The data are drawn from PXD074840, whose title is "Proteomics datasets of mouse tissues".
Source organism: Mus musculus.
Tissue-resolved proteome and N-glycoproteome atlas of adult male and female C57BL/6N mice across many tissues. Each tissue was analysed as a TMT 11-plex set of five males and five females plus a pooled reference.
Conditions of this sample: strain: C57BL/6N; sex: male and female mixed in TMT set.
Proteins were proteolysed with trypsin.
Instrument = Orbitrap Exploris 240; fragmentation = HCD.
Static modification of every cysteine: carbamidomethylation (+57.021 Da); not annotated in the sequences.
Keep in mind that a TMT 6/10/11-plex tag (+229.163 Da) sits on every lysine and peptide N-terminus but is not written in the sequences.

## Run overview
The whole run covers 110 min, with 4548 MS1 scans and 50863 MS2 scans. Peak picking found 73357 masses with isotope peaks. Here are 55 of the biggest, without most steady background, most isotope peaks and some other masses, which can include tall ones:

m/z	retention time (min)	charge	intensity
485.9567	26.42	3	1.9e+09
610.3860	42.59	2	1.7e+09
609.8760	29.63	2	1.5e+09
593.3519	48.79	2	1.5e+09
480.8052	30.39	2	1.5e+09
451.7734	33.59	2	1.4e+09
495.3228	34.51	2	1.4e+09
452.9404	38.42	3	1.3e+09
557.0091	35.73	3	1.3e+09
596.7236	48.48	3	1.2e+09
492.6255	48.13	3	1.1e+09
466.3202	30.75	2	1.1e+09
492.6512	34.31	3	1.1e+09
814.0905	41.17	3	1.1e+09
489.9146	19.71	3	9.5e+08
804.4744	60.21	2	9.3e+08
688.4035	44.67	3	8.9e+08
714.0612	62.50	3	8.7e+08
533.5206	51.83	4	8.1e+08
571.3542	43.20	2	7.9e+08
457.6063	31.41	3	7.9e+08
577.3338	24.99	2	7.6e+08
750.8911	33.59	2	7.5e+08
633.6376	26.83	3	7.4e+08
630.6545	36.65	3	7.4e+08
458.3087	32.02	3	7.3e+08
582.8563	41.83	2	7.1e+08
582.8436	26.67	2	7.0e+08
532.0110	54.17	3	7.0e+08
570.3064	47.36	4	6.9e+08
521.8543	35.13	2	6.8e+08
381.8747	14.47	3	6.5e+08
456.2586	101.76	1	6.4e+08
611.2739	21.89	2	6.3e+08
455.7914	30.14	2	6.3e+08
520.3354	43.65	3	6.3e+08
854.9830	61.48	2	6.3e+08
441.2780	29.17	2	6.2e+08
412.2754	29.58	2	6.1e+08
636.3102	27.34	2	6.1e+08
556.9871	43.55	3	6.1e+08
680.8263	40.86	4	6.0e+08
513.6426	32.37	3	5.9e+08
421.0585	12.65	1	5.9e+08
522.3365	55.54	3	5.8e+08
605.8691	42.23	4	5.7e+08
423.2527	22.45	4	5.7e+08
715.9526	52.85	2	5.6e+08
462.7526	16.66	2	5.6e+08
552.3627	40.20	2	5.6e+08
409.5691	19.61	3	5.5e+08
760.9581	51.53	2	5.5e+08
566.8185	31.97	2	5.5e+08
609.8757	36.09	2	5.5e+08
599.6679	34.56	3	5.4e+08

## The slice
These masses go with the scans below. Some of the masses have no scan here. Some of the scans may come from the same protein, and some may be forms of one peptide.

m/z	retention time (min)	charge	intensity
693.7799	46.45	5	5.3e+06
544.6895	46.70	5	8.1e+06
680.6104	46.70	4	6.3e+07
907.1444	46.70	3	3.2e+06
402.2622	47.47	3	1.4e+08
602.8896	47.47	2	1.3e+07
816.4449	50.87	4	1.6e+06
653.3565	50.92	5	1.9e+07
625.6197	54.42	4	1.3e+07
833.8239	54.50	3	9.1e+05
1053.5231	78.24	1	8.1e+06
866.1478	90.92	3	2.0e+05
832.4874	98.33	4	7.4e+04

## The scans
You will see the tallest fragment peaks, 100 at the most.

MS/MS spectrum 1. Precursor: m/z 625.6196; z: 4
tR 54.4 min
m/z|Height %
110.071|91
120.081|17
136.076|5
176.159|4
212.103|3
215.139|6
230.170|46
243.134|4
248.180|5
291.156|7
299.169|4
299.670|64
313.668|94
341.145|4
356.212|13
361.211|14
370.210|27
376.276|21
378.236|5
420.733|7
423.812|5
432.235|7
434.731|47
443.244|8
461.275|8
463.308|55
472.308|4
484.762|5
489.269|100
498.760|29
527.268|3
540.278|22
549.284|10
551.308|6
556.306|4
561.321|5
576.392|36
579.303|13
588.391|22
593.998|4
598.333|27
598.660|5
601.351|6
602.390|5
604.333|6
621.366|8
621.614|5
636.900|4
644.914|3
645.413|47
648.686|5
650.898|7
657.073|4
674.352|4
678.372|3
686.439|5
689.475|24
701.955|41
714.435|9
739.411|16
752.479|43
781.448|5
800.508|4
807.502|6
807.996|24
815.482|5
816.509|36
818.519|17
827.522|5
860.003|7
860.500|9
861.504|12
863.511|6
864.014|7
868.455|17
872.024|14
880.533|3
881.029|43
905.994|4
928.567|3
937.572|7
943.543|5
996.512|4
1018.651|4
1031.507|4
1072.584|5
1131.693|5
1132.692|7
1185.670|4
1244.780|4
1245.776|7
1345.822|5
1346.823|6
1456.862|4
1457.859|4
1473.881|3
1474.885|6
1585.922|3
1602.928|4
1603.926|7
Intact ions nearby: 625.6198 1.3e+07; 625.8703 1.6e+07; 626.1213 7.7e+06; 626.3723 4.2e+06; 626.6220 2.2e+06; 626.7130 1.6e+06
Assignments: 376.276: y1, 463.308: y2, 576.392: y3, 689.475: y4, 818.519: y5, 588.391: y6^2, 645.413: y7^2, 701.955: y8^2, 752.479: y9^2, 816.509: y10^2, 881.029: y11^2, 937.572: y12^2, 361.211: b1, 489.269: b2, 313.668: b3^2, 739.411: b4, 370.210: b4^2, 868.455: b5, 434.731: b5^2, 996.512: b6, 498.760: b6^2, 549.284: b7^2, 561.321: b10^3, 905.994: b11^2, 604.333: b11^3, 800.508: y5-H2O, 636.900: y7-NH3^2, 807.502: y10-H2O^2, 807.996: y10-NH3^2, 872.024: y11-H2O^2, 928.567: y12-H2O^2, 540.278: b7-H2O^2, 461.275: a2, 598.333: a3, 621.366: precursor-NH3^4, 215.139: int TL, 243.134: int LE, 472.308: int NK, 601.351: int NKE, 686.439: int TLNK, 714.435: int LNKE, 110.071: imm(H), 230.170: cleaved tag, 621.614: precursor-NH3^4 13C
First choice: MQHLEQTLNKELISK
Match probability: 99%
From: Alpha-1-antitrypsin 1-2 (Serpina1b, P22599) (or a close relative)

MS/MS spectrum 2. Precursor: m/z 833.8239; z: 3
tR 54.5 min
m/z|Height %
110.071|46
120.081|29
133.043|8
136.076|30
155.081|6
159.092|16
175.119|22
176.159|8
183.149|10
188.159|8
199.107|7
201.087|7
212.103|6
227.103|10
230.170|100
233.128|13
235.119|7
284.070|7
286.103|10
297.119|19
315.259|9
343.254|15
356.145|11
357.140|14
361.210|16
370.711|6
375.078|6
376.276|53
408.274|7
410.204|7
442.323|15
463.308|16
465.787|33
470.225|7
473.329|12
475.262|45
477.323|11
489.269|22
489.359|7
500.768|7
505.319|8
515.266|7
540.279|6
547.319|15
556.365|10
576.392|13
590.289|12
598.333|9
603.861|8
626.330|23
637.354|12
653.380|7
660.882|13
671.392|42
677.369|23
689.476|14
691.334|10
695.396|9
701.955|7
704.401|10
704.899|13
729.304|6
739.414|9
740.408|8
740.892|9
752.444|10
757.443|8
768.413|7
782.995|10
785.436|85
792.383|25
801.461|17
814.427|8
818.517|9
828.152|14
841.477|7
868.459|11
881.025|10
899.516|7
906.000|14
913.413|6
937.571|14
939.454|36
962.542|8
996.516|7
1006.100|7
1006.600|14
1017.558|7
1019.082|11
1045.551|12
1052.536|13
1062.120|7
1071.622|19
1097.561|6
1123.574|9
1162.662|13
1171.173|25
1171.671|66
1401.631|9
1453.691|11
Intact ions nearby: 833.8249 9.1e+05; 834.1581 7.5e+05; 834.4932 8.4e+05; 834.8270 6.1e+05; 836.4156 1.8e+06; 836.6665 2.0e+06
Same neutral mass as scan 1, at another charge and at about the same time. Recurring here: that scan's y1, y2, y3, y4, y5, y8^2, y11^2 and y12^2.
Assignments: 376.276: y1, 463.308: y2, 576.392: y3, 689.476: y4, 818.517: y5, 701.955: y8^2, 881.025: y11^2, 937.571: y12^2, 1006.100: y13^2, 361.210: b1, 489.269: b2, 626.330: b3, 739.414: b4, 868.459: b5, 996.516: b6, 1097.561: b7, 841.477: b10^2, 906.000: b11^2, 962.542: b12^2, 1019.082: b13^2, 540.279: b7-H2O^2, 598.333: a3, 828.152: precursor-NH3^3, 110.071: imm(H), 230.170: cleaved tag, 1006.600: y13^2 13C
First choice: MQHLEQTLNKELISK
Match probability: 99%
From: Alpha-1-antitrypsin 1-2 (Serpina1b, P22599) (or a close relative)

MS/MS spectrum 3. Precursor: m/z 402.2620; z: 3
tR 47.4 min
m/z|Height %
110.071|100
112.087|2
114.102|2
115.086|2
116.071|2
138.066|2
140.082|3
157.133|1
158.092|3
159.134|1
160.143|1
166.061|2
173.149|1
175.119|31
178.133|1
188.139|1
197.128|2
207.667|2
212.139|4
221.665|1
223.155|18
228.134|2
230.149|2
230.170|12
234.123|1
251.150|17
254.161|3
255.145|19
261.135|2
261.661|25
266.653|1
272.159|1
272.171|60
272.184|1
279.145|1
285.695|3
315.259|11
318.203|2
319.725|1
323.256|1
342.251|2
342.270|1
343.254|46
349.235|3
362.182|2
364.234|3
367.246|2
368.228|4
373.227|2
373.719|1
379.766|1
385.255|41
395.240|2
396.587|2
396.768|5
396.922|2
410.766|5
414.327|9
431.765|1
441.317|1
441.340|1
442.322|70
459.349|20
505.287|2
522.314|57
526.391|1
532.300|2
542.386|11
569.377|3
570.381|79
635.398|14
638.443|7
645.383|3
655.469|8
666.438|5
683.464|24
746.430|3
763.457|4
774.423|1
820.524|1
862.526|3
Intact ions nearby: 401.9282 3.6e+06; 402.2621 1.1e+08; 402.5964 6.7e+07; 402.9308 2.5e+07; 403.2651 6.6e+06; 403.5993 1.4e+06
Assignments: 175.119: y1, 272.171: y2, 385.255: y3, 522.314: y4, 261.661: y4^2, 635.398: y5, 318.203: y5^2, 763.457: y6, 862.526: y7, 431.765: y7^2, 343.254: b1, 442.322: b2, 570.381: b3, 683.464: b4, 820.524: b5, 410.766: b5^2, 158.092: y1-NH3, 254.161: y2-H2O, 255.145: y2-NH3, 367.246: y3-H2O, 368.228: y3-NH3, 505.287: y4-NH3, 746.430: y6-NH3, 373.719: y6-NH3^2, 666.438: b4-NH3, 315.259: a1, 414.327: a2, 542.386: a3, 655.469: a4, 396.587: precursor-NH3^3, 223.155: int IH-CO, 228.134: int VQ, 251.150: int IH, 364.234: int IHI, 110.071: imm(H), 112.087: imm(R-NH3), 230.170: cleaved tag, 396.922: precursor-NH3^3 13C
First choice: LVQIHIPR
Match probability: 99%
From: Alpha-1-antitrypsin 1-2 (Serpina1b, P22599)

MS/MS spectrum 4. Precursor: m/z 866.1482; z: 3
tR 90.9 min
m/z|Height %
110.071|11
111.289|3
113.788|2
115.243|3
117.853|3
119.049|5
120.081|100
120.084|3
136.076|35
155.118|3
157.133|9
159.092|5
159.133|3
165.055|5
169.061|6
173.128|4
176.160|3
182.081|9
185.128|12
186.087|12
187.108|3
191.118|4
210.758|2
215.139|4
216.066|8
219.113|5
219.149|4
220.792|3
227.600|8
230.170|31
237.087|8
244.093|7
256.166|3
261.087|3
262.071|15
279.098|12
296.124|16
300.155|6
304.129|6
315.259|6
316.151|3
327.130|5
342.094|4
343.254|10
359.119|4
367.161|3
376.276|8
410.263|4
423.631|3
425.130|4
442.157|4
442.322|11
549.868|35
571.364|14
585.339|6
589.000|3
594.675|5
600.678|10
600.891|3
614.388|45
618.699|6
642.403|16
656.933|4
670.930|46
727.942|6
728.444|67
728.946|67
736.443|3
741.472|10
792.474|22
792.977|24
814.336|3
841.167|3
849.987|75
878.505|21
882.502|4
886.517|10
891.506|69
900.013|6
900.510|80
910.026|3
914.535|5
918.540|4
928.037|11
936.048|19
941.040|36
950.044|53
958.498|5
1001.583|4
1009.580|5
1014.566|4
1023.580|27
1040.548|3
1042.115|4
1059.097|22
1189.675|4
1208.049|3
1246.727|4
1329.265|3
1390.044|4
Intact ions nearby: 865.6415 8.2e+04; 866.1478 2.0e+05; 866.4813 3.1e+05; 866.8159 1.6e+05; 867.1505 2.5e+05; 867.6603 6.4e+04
Assignments: 182.081: y1, 296.124: y2, 367.161: y3, 343.254: b1, 442.322: b2, 571.364: b3, 642.403: b4, 741.472: b5, 549.868: b6^2, 614.388: b7^2, 670.930: b8^2, 728.444: b9^2, 792.474: b10^2, 849.987: b11^2, 900.510: b12^2, 950.044: b13^2, 1023.580: b14^2, 1059.097: b15^2, 279.098: y2-NH3, 891.506: b12-H2O^2, 941.040: b13-H2O^2, 1014.566: b14-H2O^2, 315.259: a1, 157.133: int AL-CO, 185.128: int AL, 186.087: int AN, 191.118: int FA-CO, 219.113: int FA, 244.093: int DQ, 256.166: int ALA, 300.155: int VEA, 316.151: int DTV, 359.119: int DQD, 120.081: imm(F), 136.076: imm(Y), 230.170: cleaved tag, 728.946: b9^2 13C, 792.977: b10^2 13C
First choice: IVEAVKELDQDTVFALANY
Match probability: 99%
From: Alpha-1-antitrypsin 1-2 (Serpina1b, P22599)

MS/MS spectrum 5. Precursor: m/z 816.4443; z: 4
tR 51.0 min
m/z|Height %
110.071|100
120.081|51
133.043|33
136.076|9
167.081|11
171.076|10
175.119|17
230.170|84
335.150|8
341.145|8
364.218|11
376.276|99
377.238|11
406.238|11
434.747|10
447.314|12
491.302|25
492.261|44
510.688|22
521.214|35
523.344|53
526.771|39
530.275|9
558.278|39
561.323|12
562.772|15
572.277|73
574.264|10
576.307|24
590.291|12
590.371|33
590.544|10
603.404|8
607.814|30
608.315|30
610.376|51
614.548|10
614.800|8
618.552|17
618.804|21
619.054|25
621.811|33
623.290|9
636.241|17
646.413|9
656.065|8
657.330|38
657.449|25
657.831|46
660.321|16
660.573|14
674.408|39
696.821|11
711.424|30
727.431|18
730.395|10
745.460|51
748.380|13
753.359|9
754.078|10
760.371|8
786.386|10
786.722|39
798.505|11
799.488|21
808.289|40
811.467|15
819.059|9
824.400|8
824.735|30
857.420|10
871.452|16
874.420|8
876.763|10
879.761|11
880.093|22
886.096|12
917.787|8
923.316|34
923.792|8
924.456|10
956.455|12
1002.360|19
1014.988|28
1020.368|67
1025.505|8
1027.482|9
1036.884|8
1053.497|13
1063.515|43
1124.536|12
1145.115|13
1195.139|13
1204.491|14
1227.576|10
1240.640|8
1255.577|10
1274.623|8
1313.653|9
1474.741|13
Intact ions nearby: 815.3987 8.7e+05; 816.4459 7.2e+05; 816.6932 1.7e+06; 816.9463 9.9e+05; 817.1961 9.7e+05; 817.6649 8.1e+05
Assignments: 376.276: y1, 491.302: y2, 590.371: y3, 727.431: y4, 364.218: y4^2, 745.460: b6^2, 730.395: b12^3, 754.078: b13^3, 1195.139: b14^2, 657.831: y9-H2O^2, 341.145: int PEN, 110.071: imm(H), 120.081: imm(F), 230.170: cleaved tag
First choice: WKKPFDPENTEEAEFHVDK
Match probability: 90%
From: Alpha-1-antitrypsin 1-2 (Serpina1b, P22599)

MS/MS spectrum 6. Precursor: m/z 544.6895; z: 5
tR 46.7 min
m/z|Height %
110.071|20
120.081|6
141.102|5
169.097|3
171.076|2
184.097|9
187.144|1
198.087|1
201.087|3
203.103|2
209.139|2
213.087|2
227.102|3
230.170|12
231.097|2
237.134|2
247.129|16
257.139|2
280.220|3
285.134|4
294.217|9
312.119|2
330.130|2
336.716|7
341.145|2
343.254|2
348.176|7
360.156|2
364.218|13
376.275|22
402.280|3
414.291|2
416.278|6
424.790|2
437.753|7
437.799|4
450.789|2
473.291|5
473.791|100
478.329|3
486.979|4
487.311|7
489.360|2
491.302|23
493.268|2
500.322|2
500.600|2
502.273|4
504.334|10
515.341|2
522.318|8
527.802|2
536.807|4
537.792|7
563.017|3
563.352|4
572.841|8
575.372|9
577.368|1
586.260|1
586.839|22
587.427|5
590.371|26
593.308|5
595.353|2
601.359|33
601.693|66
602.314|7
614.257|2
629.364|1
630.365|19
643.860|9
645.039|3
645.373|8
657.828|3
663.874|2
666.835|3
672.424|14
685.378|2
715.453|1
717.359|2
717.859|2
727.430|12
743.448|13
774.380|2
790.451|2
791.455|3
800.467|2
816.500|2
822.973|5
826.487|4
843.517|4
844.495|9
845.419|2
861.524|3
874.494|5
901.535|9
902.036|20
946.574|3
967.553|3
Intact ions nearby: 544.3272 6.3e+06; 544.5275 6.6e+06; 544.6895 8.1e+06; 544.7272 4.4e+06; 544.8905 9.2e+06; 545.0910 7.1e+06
Against scan 5, the neutral mass is about 543.34 Da lighter. Shared peaks include that scan's y1, y2, y3, y4 and y4^2. Shifted by that mass, divided by the ion's charge: that scan's b6^2 to 473.791 (b4^2 here).
Assignments: 376.275: y1, 491.302: y2, 590.371: y3, 727.430: y4, 364.218: y4^2, 874.494: y5, 437.753: y5^2, 502.273: y6^2, 537.792: y7^2, 602.314: y8^2, 666.835: y9^2, 717.359: y10^2, 774.380: y11^2, 587.427: b1, 294.217: b1^2, 416.278: b3^2, 946.574: b4, 473.791: b4^2, 522.318: b5^2, 586.839: b6^2, 643.860: b7^2, 473.291: y2-H2O, 493.268: y6-H2O^2, 593.308: y8-H2O^2, 657.828: y9-H2O^2, 685.378: b8-H2O^2, 201.087: int EA, 203.103: int TE-CO, 209.139: int HV-CO, 213.087: int DP, 227.102: int PE, 231.097: int TE, 237.134: int HV, 257.139: int FH-CO, 285.134: int FH, 312.119: int EEA-H2O, 330.130: int EEA, 341.145: int PEN, 360.156: int PFD, 110.071: imm(H), 120.081: imm(F), 230.170: cleaved tag, 717.859: y10^2 13C
First choice: KPFDPENTEEAEFHVDK
Match probability: 99%
From: Alpha-1-antitrypsin 1-2 (Serpina1b, P22599)

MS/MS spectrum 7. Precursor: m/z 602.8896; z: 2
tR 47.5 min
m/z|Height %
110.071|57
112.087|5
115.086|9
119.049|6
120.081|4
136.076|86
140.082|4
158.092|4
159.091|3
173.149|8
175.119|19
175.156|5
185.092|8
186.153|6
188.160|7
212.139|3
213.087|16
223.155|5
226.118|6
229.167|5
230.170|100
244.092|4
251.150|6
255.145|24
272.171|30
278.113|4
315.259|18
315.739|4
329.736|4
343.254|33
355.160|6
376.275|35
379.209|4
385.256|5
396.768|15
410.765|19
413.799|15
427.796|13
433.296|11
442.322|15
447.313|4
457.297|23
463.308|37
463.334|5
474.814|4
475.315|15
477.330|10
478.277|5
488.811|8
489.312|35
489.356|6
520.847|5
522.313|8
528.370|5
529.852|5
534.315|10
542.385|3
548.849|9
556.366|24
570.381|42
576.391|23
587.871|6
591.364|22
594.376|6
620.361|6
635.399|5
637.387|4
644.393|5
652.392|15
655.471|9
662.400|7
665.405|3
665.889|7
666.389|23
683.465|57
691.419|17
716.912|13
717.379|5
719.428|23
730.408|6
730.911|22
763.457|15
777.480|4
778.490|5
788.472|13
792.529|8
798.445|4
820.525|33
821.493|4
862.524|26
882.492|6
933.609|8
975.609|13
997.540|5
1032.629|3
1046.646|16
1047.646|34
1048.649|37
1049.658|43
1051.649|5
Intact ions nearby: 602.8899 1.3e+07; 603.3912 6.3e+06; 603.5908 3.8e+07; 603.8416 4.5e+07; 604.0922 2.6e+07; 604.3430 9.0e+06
The same neutral mass as scan 3, in a different charge state and at about the same time. Recurring here: that scan's b5^2, y1, y2, y3, y4, y5, y6 and y7.
Assignments: 175.119: y1, 272.171: y2, 385.256: y3, 522.313: y4, 635.399: y5, 763.457: y6, 862.524: y7, 343.254: b1, 442.322: b2, 570.381: b3, 683.465: b4, 820.525: b5, 410.765: b5^2, 933.609: b6, 158.092: y1-NH3, 255.145: y2-NH3, 315.259: a1, 542.385: a3, 655.471: a4, 792.529: a5, 594.376: precursor-NH3^2, 379.209: int QIH, 478.277: int VQIH, 110.071: imm(H), 112.087: imm(R-NH3), 230.170: cleaved tag
First choice: LVQIHIPR
Match probability: 99%
From: Alpha-1-antitrypsin 1-2 (Serpina1b, P22599)
Probably co-isolated: LNYKPQEEYPDLSK [z=4] - 376.275: y1, 457.297: b2, 463.308: y2, 576.391: y3, 620.361: b3, 691.419: y4, 788.472: y5

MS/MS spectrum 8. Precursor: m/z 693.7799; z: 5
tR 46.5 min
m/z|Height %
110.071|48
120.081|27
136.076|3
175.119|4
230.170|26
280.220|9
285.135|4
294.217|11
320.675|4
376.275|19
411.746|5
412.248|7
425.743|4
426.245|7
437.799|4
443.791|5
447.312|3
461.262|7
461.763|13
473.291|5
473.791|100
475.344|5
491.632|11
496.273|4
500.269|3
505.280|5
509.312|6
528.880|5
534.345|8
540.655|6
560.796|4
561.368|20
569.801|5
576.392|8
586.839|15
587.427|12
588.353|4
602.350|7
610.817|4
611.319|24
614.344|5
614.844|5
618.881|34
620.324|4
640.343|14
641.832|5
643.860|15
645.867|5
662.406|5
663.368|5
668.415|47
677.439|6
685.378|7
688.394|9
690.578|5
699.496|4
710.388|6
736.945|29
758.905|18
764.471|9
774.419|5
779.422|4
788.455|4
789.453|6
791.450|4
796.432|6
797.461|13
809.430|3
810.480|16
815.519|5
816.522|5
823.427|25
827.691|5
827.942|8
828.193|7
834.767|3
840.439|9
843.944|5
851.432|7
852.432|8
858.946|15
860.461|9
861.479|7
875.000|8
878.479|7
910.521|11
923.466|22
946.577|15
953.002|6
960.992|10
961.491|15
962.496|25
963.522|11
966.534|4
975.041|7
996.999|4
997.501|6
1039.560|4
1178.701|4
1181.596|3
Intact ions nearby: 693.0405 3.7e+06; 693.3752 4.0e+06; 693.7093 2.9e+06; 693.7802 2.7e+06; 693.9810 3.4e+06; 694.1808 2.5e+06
Relative to scan 6, this peptide measures about 745.45 Da heavier. Shared peaks include scan 6's b1, b1^2, b4, b4^2, b6^2, b7^2 and y1. Moved by the same mass, divided by the ion's charge: scan 6's y4^2 to 736.945 (y9^2 here), y5^2 to 810.480 (y10^2 here), y6^2 to 875.000 (y11^2 here), y7^2 to 910.521 (y12^2 here), y8^2 to 975.041 (y13^2 here).
Assignments: 376.275: y1, 475.344: y2, 576.392: y3, 677.439: y4, 764.471: y5, 561.368: y6^2, 618.881: y7^2, 668.415: y8^2, 736.945: y9^2, 491.632: y9^3, 810.480: y10^2, 540.655: y10^3, 875.000: y11^2, 910.521: y12^2, 975.041: y13^2, 1039.560: y14^2, 840.439: y18^3, 587.427: b1, 294.217: b1^2, 946.577: b4, 473.791: b4^2, 586.839: b6^2, 643.860: b7^2, 758.905: b9^2, 823.427: b10^2, 858.946: b11^2, 923.466: b12^2, 996.999: b13^2, 966.534: y13-NH3^2, 685.378: b8-H2O^2, 285.135: int FH, 473.291: int DK, 110.071: imm(H), 120.081: imm(F), 230.170: cleaved tag, 997.501: b13^2 13C
First choice: KPFDPENTEEAEFHVDKSTTVK
Match probability: 99%
From: Alpha-1-antitrypsin 1-2 (Serpina1b, P22599)

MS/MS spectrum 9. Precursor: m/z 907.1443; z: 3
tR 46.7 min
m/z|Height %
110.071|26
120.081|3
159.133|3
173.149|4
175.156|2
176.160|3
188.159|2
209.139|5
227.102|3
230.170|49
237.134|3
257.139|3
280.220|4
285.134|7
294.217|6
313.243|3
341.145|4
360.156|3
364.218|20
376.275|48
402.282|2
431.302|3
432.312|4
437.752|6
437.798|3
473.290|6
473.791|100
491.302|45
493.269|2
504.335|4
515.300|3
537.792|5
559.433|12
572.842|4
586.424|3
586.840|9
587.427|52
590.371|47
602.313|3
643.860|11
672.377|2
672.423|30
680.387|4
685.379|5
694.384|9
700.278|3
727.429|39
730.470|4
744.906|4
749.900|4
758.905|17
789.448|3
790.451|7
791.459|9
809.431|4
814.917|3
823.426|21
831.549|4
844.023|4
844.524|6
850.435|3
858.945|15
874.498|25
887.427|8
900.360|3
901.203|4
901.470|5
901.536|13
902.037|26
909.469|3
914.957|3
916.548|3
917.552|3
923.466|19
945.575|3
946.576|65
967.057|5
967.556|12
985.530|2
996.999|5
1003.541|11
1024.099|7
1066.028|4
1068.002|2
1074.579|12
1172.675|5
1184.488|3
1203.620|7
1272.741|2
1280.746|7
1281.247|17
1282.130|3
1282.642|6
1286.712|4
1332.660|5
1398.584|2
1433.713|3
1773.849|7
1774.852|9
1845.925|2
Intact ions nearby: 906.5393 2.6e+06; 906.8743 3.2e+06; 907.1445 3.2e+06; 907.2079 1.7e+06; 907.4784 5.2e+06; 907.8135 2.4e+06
Same neutral mass as scan 6, at another charge and at about the same time. The peaks in common include that scan's y2, y3, y4, y4^2, y5, y5^2, y7^2 and y8^2.
Assignments: 376.275: y1, 491.302: y2, 590.371: y3, 727.429: y4, 364.218: y4^2, 874.498: y5, 437.752: y5^2, 1003.541: y6, 1074.579: y7, 537.792: y7^2, 1203.620: y8, 602.313: y8^2, 1332.660: y9, 1433.713: y10, 1773.849: y13, 887.427: y13^2, 587.427: b1, 294.217: b1^2, 831.549: b3, 946.576: b4, 473.791: b4^2, 1172.675: b6, 586.840: b6^2, 1286.712: b7, 643.860: b7^2, 694.384: b8^2, 758.905: b9^2, 823.426: b10^2, 858.945: b11^2, 1845.925: b12, 923.466: b12^2, 996.999: b13^2, 473.290: y2-H2O, 985.530: y6-H2O, 493.269: y6-H2O^2, 685.379: b8-H2O^2, 749.900: b9-H2O^2, 814.917: b10-NH3^2, 850.435: b11-NH3^2, 914.957: b12-NH3^2, 559.433: a1, 901.470: precursor-NH3^3, 209.139: int HV-CO, 227.102: int PE, 237.134: int HV, 257.139: int FH-CO, 285.134: int FH, 341.145: int PEN, 360.156: int PFD, 700.278: int PENTEE, 110.071: imm(H), 120.081: imm(F), 230.170: cleaved tag, 1774.852: y13 13C
First choice: KPFDPENTEEAEFHVDK
Match probability: 99%
From: Alpha-1-antitrypsin 1-2 (Serpina1b, P22599)

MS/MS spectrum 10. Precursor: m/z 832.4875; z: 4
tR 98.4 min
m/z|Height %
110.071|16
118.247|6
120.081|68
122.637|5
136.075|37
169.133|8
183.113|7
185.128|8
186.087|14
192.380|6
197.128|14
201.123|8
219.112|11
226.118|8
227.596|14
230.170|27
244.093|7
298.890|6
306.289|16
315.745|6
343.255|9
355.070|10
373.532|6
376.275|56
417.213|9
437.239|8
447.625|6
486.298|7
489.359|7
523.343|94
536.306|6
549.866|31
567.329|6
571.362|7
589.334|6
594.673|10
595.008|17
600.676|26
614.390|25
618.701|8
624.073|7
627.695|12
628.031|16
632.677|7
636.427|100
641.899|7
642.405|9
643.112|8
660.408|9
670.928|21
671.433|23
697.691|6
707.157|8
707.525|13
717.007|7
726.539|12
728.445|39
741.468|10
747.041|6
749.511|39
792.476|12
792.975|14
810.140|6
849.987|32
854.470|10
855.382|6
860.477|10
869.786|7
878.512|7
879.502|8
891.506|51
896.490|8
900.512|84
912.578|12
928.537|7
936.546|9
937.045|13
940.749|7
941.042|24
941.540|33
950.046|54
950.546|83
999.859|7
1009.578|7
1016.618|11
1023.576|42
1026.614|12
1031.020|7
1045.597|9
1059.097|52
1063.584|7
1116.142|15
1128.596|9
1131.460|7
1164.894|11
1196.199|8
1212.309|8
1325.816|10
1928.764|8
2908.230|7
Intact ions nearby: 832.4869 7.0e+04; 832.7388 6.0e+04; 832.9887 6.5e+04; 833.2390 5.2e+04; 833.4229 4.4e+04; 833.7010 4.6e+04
Against scan 4, the neutral mass is about 730.50 Da heavier. Shared peaks include that scan's b8^2, b9^2, b10^2, b11^2, b12^2, b13^2, b14^2 and b15^2. Shifted by that mass: that scan's y1 to 912.578 (y5 here), y2 to 1026.614 (y6 here).
Assignments: 376.275: y1, 523.343: y2, 636.427: y3, 749.511: y4, 912.578: y5, 1026.614: y6, 343.255: b1, 571.362: b3, 642.405: b4, 741.468: b5, 549.866: b6^2, 614.390: b7^2, 670.928: b8^2, 728.445: b9^2, 792.476: b10^2, 849.987: b11^2, 900.512: b12^2, 950.046: b13^2, 1023.576: b14^2, 1059.097: b15^2, 1009.578: y6-NH3, 891.506: b12-H2O^2, 941.042: b13-H2O^2, 941.540: b13-NH3^2, 183.113: int TV-H2O, 185.128: int AL, 186.087: int AN, 201.123: int TV, 219.112: int FA, 244.093: int DQ, 120.081: imm(F), 136.075: imm(Y), 230.170: cleaved tag, 671.433: b8^2 13C, 792.975: b10^2 13C, 950.546: b13^2 13C
First choice: IVEAVKELDQDTVFALANYILFK
Match probability: 99%
From: Alpha-1-antitrypsin 1-2 (Serpina1b, P22599)

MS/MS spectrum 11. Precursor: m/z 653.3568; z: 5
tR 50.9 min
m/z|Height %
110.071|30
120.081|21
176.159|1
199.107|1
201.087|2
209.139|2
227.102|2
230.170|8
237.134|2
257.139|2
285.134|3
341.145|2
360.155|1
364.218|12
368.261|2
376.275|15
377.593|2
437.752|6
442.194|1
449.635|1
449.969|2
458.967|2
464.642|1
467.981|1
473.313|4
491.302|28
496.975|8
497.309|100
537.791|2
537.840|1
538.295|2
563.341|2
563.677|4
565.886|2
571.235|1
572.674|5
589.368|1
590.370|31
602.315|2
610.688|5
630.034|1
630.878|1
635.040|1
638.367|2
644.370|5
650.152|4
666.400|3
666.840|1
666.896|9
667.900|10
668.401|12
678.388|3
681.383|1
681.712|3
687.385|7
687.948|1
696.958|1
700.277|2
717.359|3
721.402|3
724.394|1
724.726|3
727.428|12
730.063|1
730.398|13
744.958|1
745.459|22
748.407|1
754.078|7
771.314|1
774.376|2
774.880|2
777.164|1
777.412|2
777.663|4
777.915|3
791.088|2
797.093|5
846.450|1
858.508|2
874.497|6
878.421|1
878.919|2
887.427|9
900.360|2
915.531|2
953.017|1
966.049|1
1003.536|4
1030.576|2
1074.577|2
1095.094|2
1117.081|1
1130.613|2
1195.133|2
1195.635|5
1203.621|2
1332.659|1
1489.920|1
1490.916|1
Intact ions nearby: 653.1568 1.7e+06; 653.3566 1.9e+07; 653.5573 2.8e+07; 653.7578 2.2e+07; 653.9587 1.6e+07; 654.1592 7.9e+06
The same neutral mass as scan 5, at another charge and at about the same time. The peaks in common include scan 5's b12^3, b13^3, b14^2, y1, y2, y3, y4 and y4^2.
Assignments: 376.275: y1, 491.302: y2, 590.370: y3, 727.428: y4, 364.218: y4^2, 874.497: y5, 437.752: y5^2, 1003.536: y6, 1074.577: y7, 537.791: y7^2, 1203.621: y8, 602.315: y8^2, 1332.659: y9, 666.840: y9^2, 717.359: y10^2, 774.376: y11^2, 887.427: y13^2, 565.886: b3^2, 377.593: b3^3, 687.948: b5^2, 458.967: b5^3, 1489.920: b6, 745.459: b6^2, 497.309: b6^3, 858.508: b8^2, 572.674: b8^3, 915.531: b9^2, 610.688: b9^3, 966.049: b10^2, 644.370: b10^3, 1030.576: b11^2, 687.385: b11^3, 1095.094: b12^2, 730.398: b12^3, 1130.613: b13^2, 754.078: b13^3, 1195.133: b14^2, 797.093: b14^3, 878.421: y13-H2O^2, 878.919: y13-NH3^2, 199.107: int PE-CO, 201.087: int EA, 209.139: int HV-CO, 227.102: int PE, 237.134: int HV, 257.139: int FH-CO, 285.134: int FH, 341.145: int PEN, 360.155: int PFD, 442.194: int PENT, 571.235: int PENTE, 700.277: int PENTEE, 110.071: imm(H), 120.081: imm(F), 230.170: cleaved tag, 538.295: y7^2 13C, 774.880: y11^2 13C, 1195.635: b14^2 13C, 1490.916: b6 13C
First choice: WKKPFDPENTEEAEFHVDK
Match probability: 99%
From: Alpha-1-antitrypsin 1-2 (Serpina1b, P22599)

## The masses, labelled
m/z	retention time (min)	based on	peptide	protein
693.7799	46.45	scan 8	KPFDPENTEEAEFHVDKSTTVK	Serpina1b
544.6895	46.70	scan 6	KPFDPENTEEAEFHVDK	Serpina1b
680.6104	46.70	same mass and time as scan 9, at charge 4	KPFDPENTEEAEFHVDK	Serpina1b
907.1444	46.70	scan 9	KPFDPENTEEAEFHVDK	Serpina1b
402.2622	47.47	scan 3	LVQIHIPR	Serpina1b
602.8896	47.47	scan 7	LVQIHIPR	Serpina1b
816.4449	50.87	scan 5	WKKPFDPENTEEAEFHVDK	Serpina1b
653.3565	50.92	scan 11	WKKPFDPENTEEAEFHVDK	Serpina1b
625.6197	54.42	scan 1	MQHLEQTLNKELISK	Serpina1b (or a close relative)
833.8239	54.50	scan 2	MQHLEQTLNKELISK	Serpina1b (or a close relative)
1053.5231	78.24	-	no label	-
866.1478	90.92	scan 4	IVEAVKELDQDTVFALANY	Serpina1b
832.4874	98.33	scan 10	IVEAVKELDQDTVFALANYILFK	Serpina1b

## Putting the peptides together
- Scans 1, 2, 3, 4, 5, 6, 7, 8, 9, 10 and 11: 7 peptides of Alpha-1-antitrypsin 1-2 (Serpina1b, P22599). These scans cover residues 187-209, 212-235, 278-292 and 301-308 of its 413 residues. 1 of the peptides could also come from a close relative.